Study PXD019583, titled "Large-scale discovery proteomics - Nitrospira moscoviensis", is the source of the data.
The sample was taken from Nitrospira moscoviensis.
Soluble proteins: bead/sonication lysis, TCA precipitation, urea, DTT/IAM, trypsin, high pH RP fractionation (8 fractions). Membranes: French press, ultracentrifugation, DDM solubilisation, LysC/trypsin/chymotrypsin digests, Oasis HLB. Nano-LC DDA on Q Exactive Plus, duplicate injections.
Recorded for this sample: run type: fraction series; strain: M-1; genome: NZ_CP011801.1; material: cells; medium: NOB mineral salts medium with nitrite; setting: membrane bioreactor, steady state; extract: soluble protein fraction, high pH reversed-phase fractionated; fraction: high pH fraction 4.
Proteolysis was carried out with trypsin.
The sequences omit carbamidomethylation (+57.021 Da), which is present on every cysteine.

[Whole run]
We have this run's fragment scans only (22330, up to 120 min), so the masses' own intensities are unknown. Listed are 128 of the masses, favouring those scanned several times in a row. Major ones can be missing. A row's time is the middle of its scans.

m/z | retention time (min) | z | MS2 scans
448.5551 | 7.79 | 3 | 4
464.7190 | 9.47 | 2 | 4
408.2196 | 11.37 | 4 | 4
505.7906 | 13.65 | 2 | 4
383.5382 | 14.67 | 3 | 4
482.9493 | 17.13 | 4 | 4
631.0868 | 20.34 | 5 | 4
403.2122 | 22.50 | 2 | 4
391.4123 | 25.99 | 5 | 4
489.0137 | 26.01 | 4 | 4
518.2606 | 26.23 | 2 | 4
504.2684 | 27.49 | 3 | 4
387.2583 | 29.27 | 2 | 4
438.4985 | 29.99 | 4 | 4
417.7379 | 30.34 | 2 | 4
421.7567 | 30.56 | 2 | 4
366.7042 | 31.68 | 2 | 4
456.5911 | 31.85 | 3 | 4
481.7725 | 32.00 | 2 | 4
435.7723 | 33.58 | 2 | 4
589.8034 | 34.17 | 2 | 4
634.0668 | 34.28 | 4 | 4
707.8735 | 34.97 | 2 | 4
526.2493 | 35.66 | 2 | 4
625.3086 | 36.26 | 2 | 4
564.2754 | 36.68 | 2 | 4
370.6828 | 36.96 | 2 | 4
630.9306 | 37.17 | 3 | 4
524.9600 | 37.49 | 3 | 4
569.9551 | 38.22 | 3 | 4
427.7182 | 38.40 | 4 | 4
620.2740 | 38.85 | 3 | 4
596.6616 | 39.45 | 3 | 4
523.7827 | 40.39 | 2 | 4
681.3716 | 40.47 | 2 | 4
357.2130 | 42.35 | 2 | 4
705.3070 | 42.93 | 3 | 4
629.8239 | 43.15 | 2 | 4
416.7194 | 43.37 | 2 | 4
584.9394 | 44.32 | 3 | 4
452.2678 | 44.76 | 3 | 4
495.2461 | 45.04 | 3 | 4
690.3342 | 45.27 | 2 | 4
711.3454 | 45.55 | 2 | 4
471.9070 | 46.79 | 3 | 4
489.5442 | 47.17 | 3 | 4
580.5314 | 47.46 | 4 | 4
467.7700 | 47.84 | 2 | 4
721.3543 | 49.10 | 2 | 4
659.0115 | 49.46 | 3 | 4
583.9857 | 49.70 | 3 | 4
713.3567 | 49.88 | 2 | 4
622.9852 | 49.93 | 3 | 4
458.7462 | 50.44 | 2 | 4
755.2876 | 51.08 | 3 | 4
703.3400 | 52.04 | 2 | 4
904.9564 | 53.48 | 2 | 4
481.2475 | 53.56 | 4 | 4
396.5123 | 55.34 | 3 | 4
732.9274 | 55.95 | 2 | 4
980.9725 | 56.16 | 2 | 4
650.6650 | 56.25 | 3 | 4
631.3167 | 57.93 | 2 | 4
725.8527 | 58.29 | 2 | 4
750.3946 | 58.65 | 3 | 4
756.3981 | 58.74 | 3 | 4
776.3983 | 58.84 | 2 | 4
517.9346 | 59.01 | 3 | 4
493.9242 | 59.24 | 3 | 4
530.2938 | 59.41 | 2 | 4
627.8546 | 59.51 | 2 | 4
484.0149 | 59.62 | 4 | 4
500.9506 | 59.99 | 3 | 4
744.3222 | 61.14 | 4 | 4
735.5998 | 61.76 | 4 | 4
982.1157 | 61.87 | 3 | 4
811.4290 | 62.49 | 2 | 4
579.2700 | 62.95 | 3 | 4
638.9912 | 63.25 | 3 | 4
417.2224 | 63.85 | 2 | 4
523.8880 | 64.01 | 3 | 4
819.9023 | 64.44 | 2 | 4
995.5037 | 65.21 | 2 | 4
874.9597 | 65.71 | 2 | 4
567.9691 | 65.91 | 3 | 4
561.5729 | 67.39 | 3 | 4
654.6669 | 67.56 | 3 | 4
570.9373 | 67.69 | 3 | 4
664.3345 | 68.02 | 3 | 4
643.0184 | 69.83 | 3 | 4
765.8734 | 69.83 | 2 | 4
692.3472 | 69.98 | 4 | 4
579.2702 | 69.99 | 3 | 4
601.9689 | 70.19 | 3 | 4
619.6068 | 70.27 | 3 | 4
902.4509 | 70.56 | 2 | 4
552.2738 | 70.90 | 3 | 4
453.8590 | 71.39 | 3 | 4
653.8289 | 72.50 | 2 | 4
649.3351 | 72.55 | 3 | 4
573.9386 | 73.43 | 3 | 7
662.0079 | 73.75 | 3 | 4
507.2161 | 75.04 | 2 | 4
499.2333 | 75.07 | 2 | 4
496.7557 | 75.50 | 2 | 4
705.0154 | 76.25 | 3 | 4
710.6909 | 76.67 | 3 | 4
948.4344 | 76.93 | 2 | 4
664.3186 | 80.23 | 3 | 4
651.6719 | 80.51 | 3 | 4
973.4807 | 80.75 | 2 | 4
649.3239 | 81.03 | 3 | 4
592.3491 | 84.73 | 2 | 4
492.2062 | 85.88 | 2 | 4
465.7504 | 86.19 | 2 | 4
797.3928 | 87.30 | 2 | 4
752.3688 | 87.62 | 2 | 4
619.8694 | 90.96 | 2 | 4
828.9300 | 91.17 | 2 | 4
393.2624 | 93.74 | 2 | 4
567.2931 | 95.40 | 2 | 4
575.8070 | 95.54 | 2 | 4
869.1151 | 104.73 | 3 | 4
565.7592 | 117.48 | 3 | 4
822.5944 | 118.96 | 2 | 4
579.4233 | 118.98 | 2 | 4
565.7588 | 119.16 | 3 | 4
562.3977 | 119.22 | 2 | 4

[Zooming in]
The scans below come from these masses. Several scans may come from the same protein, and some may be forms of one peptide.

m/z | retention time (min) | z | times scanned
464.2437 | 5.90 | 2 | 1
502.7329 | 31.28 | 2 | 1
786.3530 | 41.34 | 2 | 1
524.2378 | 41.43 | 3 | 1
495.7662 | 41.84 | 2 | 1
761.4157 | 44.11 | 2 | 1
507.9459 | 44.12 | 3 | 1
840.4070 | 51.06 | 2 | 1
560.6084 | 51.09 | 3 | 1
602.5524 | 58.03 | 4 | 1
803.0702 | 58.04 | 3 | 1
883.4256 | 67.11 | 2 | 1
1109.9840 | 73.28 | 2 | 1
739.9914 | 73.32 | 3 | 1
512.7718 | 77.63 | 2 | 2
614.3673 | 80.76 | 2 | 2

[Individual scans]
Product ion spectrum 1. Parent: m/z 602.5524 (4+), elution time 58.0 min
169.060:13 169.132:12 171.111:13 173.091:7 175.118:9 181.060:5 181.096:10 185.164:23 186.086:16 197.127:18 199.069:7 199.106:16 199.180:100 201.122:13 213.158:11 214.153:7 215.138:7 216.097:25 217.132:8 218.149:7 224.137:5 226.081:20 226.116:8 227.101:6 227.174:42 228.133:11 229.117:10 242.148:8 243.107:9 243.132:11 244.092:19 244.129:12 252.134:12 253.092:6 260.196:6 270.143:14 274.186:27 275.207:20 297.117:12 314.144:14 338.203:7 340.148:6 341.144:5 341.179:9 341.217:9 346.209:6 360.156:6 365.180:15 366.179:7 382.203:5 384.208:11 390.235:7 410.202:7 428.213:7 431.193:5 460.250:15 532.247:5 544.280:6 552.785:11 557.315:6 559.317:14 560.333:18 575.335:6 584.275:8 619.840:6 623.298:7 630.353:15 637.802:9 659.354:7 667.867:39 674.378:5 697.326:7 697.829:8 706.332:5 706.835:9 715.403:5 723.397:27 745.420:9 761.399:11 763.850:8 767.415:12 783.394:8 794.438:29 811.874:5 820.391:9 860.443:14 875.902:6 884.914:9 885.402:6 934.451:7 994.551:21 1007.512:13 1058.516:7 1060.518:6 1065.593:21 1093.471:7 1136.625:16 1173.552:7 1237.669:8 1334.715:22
Fragment assignments: 169.060: b2-NH3 | 186.086: b2 | 201.122: y2-NH3 | 218.149: y2 | 297.117: b3-NH3 | 314.144: b3 | 346.209: y3 | 384.208: y7^2+ | 410.202: b4-NH3 | 460.250: y4 | 559.317: y5 | 623.298: y16^3+ | 630.353: y6 | 637.802: y11^2+ | 697.326: y12-H2O^2+ | 697.829: y12-NH3^2+ | 706.332: y12^2+ | 706.835: y12^2+ isotope | 763.850: y13^2+ | 767.415: y7 | 811.874: y14-NH3^2+ | 820.391: y14^2+ | 875.902: y15-H2O^2+ | 884.914: y15^2+ | 934.451: y16^2+ | 1058.516: y9 | 1173.552: y10
Match: ANQLLVEIDHTDYQHAVNQAK
Probability correct: 99%
From: Putative Acriflavine resistance protein acrA (NITMOv2_0595, A0A0K2G7T2)
Probably mixed in: IINEPTAASLAYGLDKK [z=3] - 227.174: b2 | 275.207: y2 | 341.217: b3 | 390.235: y3 | 560.333: y5 | 723.397: y6 | 794.438: y7 | 994.551: y9 | 1065.593: y10 | 1136.625: y11 | 1237.669: y12

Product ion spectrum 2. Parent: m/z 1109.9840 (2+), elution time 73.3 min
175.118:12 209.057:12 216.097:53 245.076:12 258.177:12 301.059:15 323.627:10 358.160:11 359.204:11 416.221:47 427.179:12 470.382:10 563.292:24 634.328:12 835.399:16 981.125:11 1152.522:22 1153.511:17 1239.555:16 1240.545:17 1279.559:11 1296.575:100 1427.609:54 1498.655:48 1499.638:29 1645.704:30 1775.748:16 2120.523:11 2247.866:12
Fragment assignments: 175.118: y1 | 216.097: b2 | 245.076: internal DE | 358.160: internal LDE | 359.204: y3 | 416.221: y4 | 427.179: b4-NH3 | 563.292: y5 | 634.328: y6 | 835.399: y8 | 1152.522: y11 | 1239.555: y12 | 1279.559: y13-NH3 | 1296.575: y13 | 1427.609: y14 | 1498.655: y15 | 1645.704: y16
Match: TNLDEFAMGSSTENSAFGPSR picked at isotope +1
Probability correct: 99%
From: Glutamyl-tRNA(Gln) amidotransferase subunit A (gatA, A0A0K2GG32)

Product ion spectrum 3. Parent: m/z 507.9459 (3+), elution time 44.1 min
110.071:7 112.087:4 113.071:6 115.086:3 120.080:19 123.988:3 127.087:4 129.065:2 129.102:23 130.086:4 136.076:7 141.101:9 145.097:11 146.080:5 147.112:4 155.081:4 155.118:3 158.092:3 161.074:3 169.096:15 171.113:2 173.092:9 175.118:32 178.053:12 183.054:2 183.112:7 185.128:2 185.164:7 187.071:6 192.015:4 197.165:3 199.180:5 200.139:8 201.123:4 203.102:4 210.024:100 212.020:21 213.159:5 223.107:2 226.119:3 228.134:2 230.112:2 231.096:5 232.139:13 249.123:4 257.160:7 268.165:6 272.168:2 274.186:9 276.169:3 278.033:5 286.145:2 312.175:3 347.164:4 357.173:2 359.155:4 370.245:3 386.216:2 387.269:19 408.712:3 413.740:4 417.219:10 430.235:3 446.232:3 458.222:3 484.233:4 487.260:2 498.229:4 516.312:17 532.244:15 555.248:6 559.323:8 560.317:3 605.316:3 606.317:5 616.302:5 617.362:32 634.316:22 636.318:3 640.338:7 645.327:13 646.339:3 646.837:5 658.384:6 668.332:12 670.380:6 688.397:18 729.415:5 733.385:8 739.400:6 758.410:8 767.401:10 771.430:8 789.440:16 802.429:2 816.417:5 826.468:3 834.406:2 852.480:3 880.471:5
Fragment assignments: 112.087: imm. R-NH3 | 120.080: imm. F | 158.092: y1-NH3 | 175.118: y1 | 230.112: internal TAG | 257.160: y2-NH3 | 274.186: y2 | 276.169: b2 | 357.173: internal AGEV | 359.155: internal TAGE | 370.245: y3-NH3 | 386.216: y7-H2O^2+ | 387.269: y3 | 408.712: b8-H2O^2+ | 487.260: b5-H2O | 516.312: y4 | 616.302: b6-H2O | 617.362: y5 | 634.316: b6 | 670.380: y6-H2O | 688.397: y6 | 733.385: b7 | 771.430: y7-H2O | 789.440: y7 | 816.417: b8-H2O
Match: KFTAGEVTATEIVR
Probability correct: 99%
From: Glutamyl-tRNA(Gln) amidotransferase subunit A (gatA, A0A0K2GG32)
Probably mixed in: RPEDGIVLIDQNR [z=3] - 417.219: y3 | 498.229: b4 | 532.244: y4 | 555.248: b5 | 645.327: y5 | 668.332: b6 | 758.410: y6 | 767.401: b7

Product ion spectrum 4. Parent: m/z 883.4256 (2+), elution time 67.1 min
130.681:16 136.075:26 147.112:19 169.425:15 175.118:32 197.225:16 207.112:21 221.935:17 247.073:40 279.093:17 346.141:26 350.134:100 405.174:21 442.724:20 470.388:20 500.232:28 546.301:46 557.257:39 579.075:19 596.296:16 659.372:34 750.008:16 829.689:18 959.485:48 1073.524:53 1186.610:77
Fragment assignments: 136.075: imm. Y | 175.118: y1 | 207.112: a2 | 247.073: internal DM | 279.093: internal YD | 346.141: internal DMV | 350.134: b3 | 442.724: y9-H2O^2+ | 546.301: y6 | 659.372: y7 | 959.485: y10 | 1073.524: y11 | 1186.610: y12
Match: AYDMVLNGNEIGGGSIR
Probability correct: 90%
From: Aspartate--tRNA(Asp/Asn) ligase (aspS, A0A0K2GA72)

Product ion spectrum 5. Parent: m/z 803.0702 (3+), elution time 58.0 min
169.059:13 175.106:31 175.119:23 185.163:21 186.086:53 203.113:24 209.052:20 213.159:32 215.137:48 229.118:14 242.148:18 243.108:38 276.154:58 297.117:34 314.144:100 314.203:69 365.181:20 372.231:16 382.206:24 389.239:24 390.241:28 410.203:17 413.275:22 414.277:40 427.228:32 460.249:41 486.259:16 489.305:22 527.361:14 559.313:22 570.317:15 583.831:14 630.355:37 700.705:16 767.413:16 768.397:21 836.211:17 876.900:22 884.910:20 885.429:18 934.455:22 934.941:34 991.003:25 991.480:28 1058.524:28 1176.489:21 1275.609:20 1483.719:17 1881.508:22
Same neutral mass as scan 1, at another charge and at about the same time. The peaks in common include scan 1's b3, y4, y5, y6, y7, y9, y15^2+ and y16^2+.
Fragment assignments: 169.059: b2-NH3 | 186.086: b2 | 297.117: b3-NH3 | 314.144: b3 | 410.203: b4-NH3 | 427.228: b4 | 460.249: y4 | 559.313: y5 | 630.355: y6 | 767.413: y7 | 884.910: y15^2+ | 934.455: y16^2+ | 1058.524: y9
Match: ANQLLVEIDHTDYQHAVNQAK
Probability correct: 99%
From: Putative Acriflavine resistance protein acrA (NITMOv2_0595, A0A0K2G7T2)

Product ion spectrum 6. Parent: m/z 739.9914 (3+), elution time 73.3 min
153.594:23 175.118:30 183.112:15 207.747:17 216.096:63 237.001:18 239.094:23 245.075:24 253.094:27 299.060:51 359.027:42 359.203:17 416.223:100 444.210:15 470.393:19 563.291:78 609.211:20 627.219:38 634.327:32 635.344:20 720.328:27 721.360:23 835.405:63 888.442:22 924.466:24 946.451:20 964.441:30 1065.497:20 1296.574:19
Fragment assignments: 175.118: y1 | 216.096: b2 | 245.075: internal DE | 359.203: y3 | 416.223: y4 | 444.210: b4 | 563.291: y5 | 634.327: y6 | 721.360: y7 | 835.405: y8 | 964.441: y9 | 1065.497: y10 | 1296.574: y13
Match: TNLDEFAMGSSTENSAFGPSR
Probability correct: 99%
From: Glutamyl-tRNA(Gln) amidotransferase subunit A (gatA, A0A0K2GG32)

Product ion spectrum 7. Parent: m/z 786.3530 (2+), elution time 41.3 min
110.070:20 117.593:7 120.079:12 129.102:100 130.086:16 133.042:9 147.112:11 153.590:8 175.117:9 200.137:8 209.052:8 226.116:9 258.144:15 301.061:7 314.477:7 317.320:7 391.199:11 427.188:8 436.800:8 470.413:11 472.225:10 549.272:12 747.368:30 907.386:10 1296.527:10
Fragment assignments: 120.079: imm. F | 129.102: y1-H2O | 130.086: y1-NH3 | 133.042: imm. C(cam) | 147.112: y1 | 258.144: y2-H2O | 391.199: b3 | 549.272: y4 | 747.368: y6 | 907.386: y7
Match: FKDCLCPTCLEK picked at isotope +1
Probability correct: 90%
From: Cysteine-rich CWC (NITMOv2_1833, A0A0K2GBD0)

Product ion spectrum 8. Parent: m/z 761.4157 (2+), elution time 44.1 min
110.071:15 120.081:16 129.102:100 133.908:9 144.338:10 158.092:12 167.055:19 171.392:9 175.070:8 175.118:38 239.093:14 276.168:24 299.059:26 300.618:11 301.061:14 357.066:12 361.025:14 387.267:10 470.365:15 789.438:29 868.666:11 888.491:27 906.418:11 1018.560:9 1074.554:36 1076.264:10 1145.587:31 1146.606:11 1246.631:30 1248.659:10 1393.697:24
Same neutral mass as scan 3, at another charge and at about the same time. Recurring here: that scan's b2, y1, y3 and y7.
Fragment assignments: 120.081: imm. F | 158.092: y1-NH3 | 175.118: y1 | 276.168: b2 | 387.267: y3 | 789.438: y7
Match: KFTAGEVTATEIVR
Probability correct: 90%
From: Glutamyl-tRNA(Gln) amidotransferase subunit A (gatA, A0A0K2GG32)

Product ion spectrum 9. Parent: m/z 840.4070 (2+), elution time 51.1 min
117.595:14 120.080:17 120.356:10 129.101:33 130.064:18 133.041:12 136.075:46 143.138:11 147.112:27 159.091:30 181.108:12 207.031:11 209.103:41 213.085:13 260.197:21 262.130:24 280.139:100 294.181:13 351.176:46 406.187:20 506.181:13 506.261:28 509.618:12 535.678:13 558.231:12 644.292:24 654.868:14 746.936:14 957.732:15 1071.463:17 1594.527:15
Fragment assignments: 129.101: y1-H2O | 136.075: imm. Y | 147.112: y1 | 159.091: imm. W | 181.108: internal AH-CO | 209.103: internal AH | 260.197: y2 | 262.130: b3-H2O | 280.139: b3 | 351.176: b4
Match: AAHAYEQATQWYLK
Probability correct: 90%
From: Glutamyl-tRNA(Gln) amidotransferase subunit A (gatA, A0A0K2GG32)

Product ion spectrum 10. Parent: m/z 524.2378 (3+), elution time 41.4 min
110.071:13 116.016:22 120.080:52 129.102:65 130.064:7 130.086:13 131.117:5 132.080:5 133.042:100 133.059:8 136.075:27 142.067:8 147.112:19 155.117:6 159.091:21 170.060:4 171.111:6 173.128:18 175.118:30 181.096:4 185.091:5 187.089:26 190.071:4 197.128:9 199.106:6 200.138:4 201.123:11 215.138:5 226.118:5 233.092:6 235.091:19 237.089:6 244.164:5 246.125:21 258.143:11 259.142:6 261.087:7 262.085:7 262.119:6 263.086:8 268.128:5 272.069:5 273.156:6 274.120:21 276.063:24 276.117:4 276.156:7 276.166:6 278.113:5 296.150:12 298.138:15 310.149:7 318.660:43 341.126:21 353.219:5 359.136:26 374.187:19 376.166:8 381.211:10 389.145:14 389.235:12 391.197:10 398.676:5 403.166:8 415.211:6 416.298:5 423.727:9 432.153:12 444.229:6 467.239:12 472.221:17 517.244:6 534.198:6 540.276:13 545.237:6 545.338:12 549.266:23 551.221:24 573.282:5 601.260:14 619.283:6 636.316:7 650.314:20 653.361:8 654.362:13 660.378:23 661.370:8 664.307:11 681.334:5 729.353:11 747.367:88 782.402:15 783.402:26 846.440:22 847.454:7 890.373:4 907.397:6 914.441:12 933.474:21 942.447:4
Fragment assignments: 120.080: imm. F | 129.102: y1-H2O | 130.086: y1-NH3 | 133.042: imm. C(cam) | 147.112: y1 | 258.143: y2-H2O | 259.142: b2-NH3 | 276.117: b4^2+ | 276.156: y2 | 276.166: b2 | 341.126: internal CPT-H2O | 359.136: internal CPT | 374.187: y6^2+ | 389.145: internal DCL | 389.235: y3 | 391.197: b3 | 472.221: internal LCPT | 517.244: internal KDCL | 534.198: b4-NH3 | 549.266: y4 | 551.221: b4 | 601.260: internal PTCLE | 636.316: a5 | 650.314: y5 | 664.307: b5 | 729.353: y6-H2O | 747.367: y6 | 890.373: y7-NH3 | 907.397: y7
Match: FKDCLCPTCLEK
Probability correct: 99%
From: Cysteine-rich CWC (NITMOv2_1833, A0A0K2GBD0)
Probably mixed in: LSWDEIKR [z=2] - 175.118: y1 | 201.123: b2 | 416.298: y3 | 545.338: y4 | 846.440: y6 | 933.474: y7

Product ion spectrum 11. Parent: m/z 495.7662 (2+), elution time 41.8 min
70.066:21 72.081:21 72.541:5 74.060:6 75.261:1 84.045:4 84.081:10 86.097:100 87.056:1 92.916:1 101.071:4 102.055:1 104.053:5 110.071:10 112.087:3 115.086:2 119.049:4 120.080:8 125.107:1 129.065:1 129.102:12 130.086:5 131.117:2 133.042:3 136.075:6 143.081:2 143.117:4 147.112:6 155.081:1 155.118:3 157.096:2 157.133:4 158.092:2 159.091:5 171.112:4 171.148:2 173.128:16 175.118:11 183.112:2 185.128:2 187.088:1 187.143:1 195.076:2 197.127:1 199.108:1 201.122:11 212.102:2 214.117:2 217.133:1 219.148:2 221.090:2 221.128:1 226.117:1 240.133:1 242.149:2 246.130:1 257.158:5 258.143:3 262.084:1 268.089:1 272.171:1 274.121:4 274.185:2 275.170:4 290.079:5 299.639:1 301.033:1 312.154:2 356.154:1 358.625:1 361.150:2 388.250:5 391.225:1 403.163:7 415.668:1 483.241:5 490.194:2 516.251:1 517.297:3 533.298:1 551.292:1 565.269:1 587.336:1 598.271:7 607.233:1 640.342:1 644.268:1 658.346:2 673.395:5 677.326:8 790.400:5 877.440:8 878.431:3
Fragment assignments: 84.045: imm. E-H2O | 84.081: imm. K-NH3 | 86.097: imm. L/I | 101.071: imm. Q | 102.055: imm. E | 129.102: y1-H2O | 130.086: y1-NH3 | 133.042: imm. C(cam) | 147.112: y1 | 173.128: a2 | 183.112: b2-H2O | 201.122: b2 | 257.158: y2-H2O | 258.143: y2-NH3 | 275.170: y2 | 361.150: internal SLC | 388.250: y3 | 403.163: internal LCE | 490.194: internal SLCE | 517.297: y4 | 677.326: y5 | 790.400: y6 | 877.440: y7
Match: LSLCELQK
Probability correct: 99%
From: Glutamyl-tRNA(Gln) amidotransferase subunit A (gatA, A0A0K2GG32)

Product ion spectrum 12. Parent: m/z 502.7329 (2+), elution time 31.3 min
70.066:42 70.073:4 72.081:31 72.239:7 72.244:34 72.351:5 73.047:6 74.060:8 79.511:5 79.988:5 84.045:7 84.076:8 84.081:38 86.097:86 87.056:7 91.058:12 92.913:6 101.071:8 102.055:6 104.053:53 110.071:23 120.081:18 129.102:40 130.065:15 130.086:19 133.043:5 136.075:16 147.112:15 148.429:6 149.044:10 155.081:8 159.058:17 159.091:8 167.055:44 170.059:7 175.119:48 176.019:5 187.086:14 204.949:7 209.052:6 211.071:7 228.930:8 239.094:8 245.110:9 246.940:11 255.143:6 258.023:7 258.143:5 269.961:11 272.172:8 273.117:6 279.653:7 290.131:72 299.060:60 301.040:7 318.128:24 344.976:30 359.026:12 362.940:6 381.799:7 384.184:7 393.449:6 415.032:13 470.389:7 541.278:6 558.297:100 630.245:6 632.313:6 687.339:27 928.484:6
Fragment assignments: 70.066: imm. P | 84.045: imm. E-H2O | 101.071: imm. Q | 102.055: imm. E | 104.053: imm. M | 159.091: imm. W | 175.119: y1 | 279.653: y5^2+ | 290.131: a2 | 318.128: b2 | 384.184: internal PSAQ | 541.278: y5-NH3 | 558.297: y5 | 687.339: y6
Match: MWEPSAQR
Probability correct: 75%
From: Phosphate-binding protein (sphX, A0A0K2GJR8), if the peptide is right

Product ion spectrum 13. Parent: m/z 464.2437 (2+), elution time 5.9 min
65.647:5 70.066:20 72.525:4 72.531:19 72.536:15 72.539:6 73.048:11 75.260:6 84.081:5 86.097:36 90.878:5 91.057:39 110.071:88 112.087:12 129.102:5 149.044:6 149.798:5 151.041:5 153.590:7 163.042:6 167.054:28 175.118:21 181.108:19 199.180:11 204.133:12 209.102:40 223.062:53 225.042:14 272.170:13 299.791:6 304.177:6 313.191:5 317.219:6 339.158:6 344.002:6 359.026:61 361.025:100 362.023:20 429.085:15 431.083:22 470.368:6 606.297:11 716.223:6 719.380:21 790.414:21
Fragment assignments: 86.097: imm. L/I | 110.071: imm. H | 112.087: imm. R-NH3 | 175.118: y1 | 181.108: a2 | 209.102: b2 | 304.177: b3-H2O | 606.297: y5 | 719.380: y6 | 790.414: y7
Match: HAIMQATR
Probability correct: 99%
From: Aspartate--tRNA(Asp/Asn) ligase (aspS, A0A0K2GA72)

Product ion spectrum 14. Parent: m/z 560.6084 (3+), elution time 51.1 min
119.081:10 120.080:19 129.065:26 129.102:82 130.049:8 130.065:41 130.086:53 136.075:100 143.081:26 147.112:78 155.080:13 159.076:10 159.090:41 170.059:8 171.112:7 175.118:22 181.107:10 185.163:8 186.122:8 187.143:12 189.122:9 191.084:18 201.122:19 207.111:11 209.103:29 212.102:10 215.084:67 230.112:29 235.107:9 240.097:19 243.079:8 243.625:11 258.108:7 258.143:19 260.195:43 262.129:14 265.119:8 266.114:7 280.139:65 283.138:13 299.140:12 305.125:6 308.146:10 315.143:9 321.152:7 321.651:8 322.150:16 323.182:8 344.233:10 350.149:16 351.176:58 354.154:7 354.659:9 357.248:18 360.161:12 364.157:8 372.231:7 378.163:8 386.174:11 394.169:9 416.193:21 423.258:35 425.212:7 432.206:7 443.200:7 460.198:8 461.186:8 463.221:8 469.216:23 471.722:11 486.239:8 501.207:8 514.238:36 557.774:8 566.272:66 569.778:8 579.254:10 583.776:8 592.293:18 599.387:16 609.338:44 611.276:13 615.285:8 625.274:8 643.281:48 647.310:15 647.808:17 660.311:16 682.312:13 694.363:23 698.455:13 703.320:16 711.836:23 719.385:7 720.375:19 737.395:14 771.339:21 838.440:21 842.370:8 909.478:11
The same neutral mass as scan 9, at another charge and at about the same time. The peaks in common include that scan's b3, b4, y1 and y2.
Fragment assignments: 129.102: y1-H2O | 130.086: y1-NH3 | 136.075: imm. Y | 143.081: b2 | 147.112: y1 | 159.090: imm. W | 181.107: internal AH-CO | 207.111: internal AY-CO | 209.103: internal AH | 212.102: internal TQ-H2O | 230.112: internal TQ | 235.107: internal AY | 240.097: internal EQ-H2O | 258.108: internal EQ | 260.195: y2 | 262.129: b3-H2O | 280.139: b3 | 315.143: internal QW | 323.182: a4 | 350.149: internal WY | 351.176: b4 | 386.174: b7^2+ | 416.193: internal TQW | 423.258: y3 | 443.200: internal AHAY | 501.207: internal HAYE | 514.238: b5 | 579.254: internal TQWY | 609.338: y4 | 615.285: a6 | 625.274: b6-H2O | 643.281: b6 | 720.375: y5-NH3 | 737.395: y5 | 771.339: b7 | 838.440: y6 | 842.370: b8 | 909.478: y7
Match: AAHAYEQATQWYLK
Probability correct: 99%
From: Glutamyl-tRNA(Gln) amidotransferase subunit A (gatA, A0A0K2GG32)

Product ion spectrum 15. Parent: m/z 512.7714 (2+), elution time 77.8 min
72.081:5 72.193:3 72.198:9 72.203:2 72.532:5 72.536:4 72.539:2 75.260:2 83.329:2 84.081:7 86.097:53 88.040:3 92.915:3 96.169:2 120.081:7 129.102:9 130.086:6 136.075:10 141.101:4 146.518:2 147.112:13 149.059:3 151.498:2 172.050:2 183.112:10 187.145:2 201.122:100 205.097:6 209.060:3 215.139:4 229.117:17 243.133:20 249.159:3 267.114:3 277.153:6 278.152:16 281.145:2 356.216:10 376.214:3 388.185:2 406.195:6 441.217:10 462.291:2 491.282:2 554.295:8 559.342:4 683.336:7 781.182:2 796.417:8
Fragment assignments: 84.081: imm. K-NH3 | 86.097: imm. L/I | 88.040: a1 | 129.102: y1-H2O | 130.086: y1-NH3 | 136.075: imm. Y | 147.112: y1 | 201.122: a2 | 215.139: internal LE-CO | 229.117: b2 | 243.133: internal LE | 249.159: internal LY-CO | 277.153: internal LY | 278.152: y2 | 356.216: internal LLE | 388.185: internal ELY-H2O | 406.195: internal ELY | 441.217: y3 | 554.295: y4 | 683.336: y5 | 796.417: y6
Match: DLLELYMK
Probability correct: 99%
From: Glutamyl-tRNA(Gln) amidotransferase subunit A (gatA, A0A0K2GG32)

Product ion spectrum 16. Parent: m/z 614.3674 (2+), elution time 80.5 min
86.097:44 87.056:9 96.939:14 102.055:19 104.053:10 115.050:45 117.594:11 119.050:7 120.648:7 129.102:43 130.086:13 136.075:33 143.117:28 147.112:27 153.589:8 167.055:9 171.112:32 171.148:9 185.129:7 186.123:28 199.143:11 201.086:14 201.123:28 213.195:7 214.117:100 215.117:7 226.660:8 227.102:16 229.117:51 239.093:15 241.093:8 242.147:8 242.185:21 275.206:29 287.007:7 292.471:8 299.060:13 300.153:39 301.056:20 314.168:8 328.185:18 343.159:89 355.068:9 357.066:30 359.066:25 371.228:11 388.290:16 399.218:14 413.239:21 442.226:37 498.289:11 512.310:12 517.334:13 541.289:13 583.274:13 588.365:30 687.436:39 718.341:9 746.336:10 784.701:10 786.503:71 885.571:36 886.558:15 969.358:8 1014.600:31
Fragment assignments: no assignments
Match: none found

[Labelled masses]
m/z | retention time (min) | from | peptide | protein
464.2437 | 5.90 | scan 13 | HAIMQATR | aspS
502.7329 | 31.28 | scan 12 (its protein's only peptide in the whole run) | MWEPSAQR (uncertain) | sphX, if the peptide is right (rests on one peptide)
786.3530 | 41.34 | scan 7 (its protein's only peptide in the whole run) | FKDCLCPTCLEK picked at isotope +1 | Cysteine-rich CWC (A0A0K2GBD0) (rests on one peptide)
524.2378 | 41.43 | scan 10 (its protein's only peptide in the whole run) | FKDCLCPTCLEK | Cysteine-rich CWC (A0A0K2GBD0) (rests on one peptide)
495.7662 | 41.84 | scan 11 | LSLCELQK | gatA
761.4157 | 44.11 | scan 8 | KFTAGEVTATEIVR | gatA
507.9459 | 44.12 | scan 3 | KFTAGEVTATEIVR | gatA
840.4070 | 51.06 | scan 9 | AAHAYEQATQWYLK | gatA
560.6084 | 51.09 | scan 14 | AAHAYEQATQWYLK | gatA
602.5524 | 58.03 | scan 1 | ANQLLVEIDHTDYQHAVNQAK | Putative Acriflavine resistance protein acrA (A0A0K2G7T2)
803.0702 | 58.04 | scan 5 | ANQLLVEIDHTDYQHAVNQAK | Putative Acriflavine resistance protein acrA (A0A0K2G7T2)
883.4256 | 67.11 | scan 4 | AYDMVLNGNEIGGGSIR | aspS
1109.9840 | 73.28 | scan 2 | TNLDEFAMGSSTENSAFGPSR picked at isotope +1 | gatA
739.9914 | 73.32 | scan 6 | TNLDEFAMGSSTENSAFGPSR | gatA
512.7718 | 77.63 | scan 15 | DLLELYMK | gatA
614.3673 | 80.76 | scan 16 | unlabelled | -

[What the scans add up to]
- Scans 2, 3, 6, 8, 9, 11, 14 and 15: 5 peptides of Glutamyl-tRNA(Gln) amidotransferase subunit A (gatA, A0A0K2GG32). These scans cover residues 6-27, 122-142, 339-346 and 470-483 of its 488 residues.
- Scans 4 and 13: 2 peptides of Aspartate--tRNA(Asp/Asn) ligase (aspS, A0A0K2GA72). These scans cover residues 147-154 and 473-489 of its 587 residues.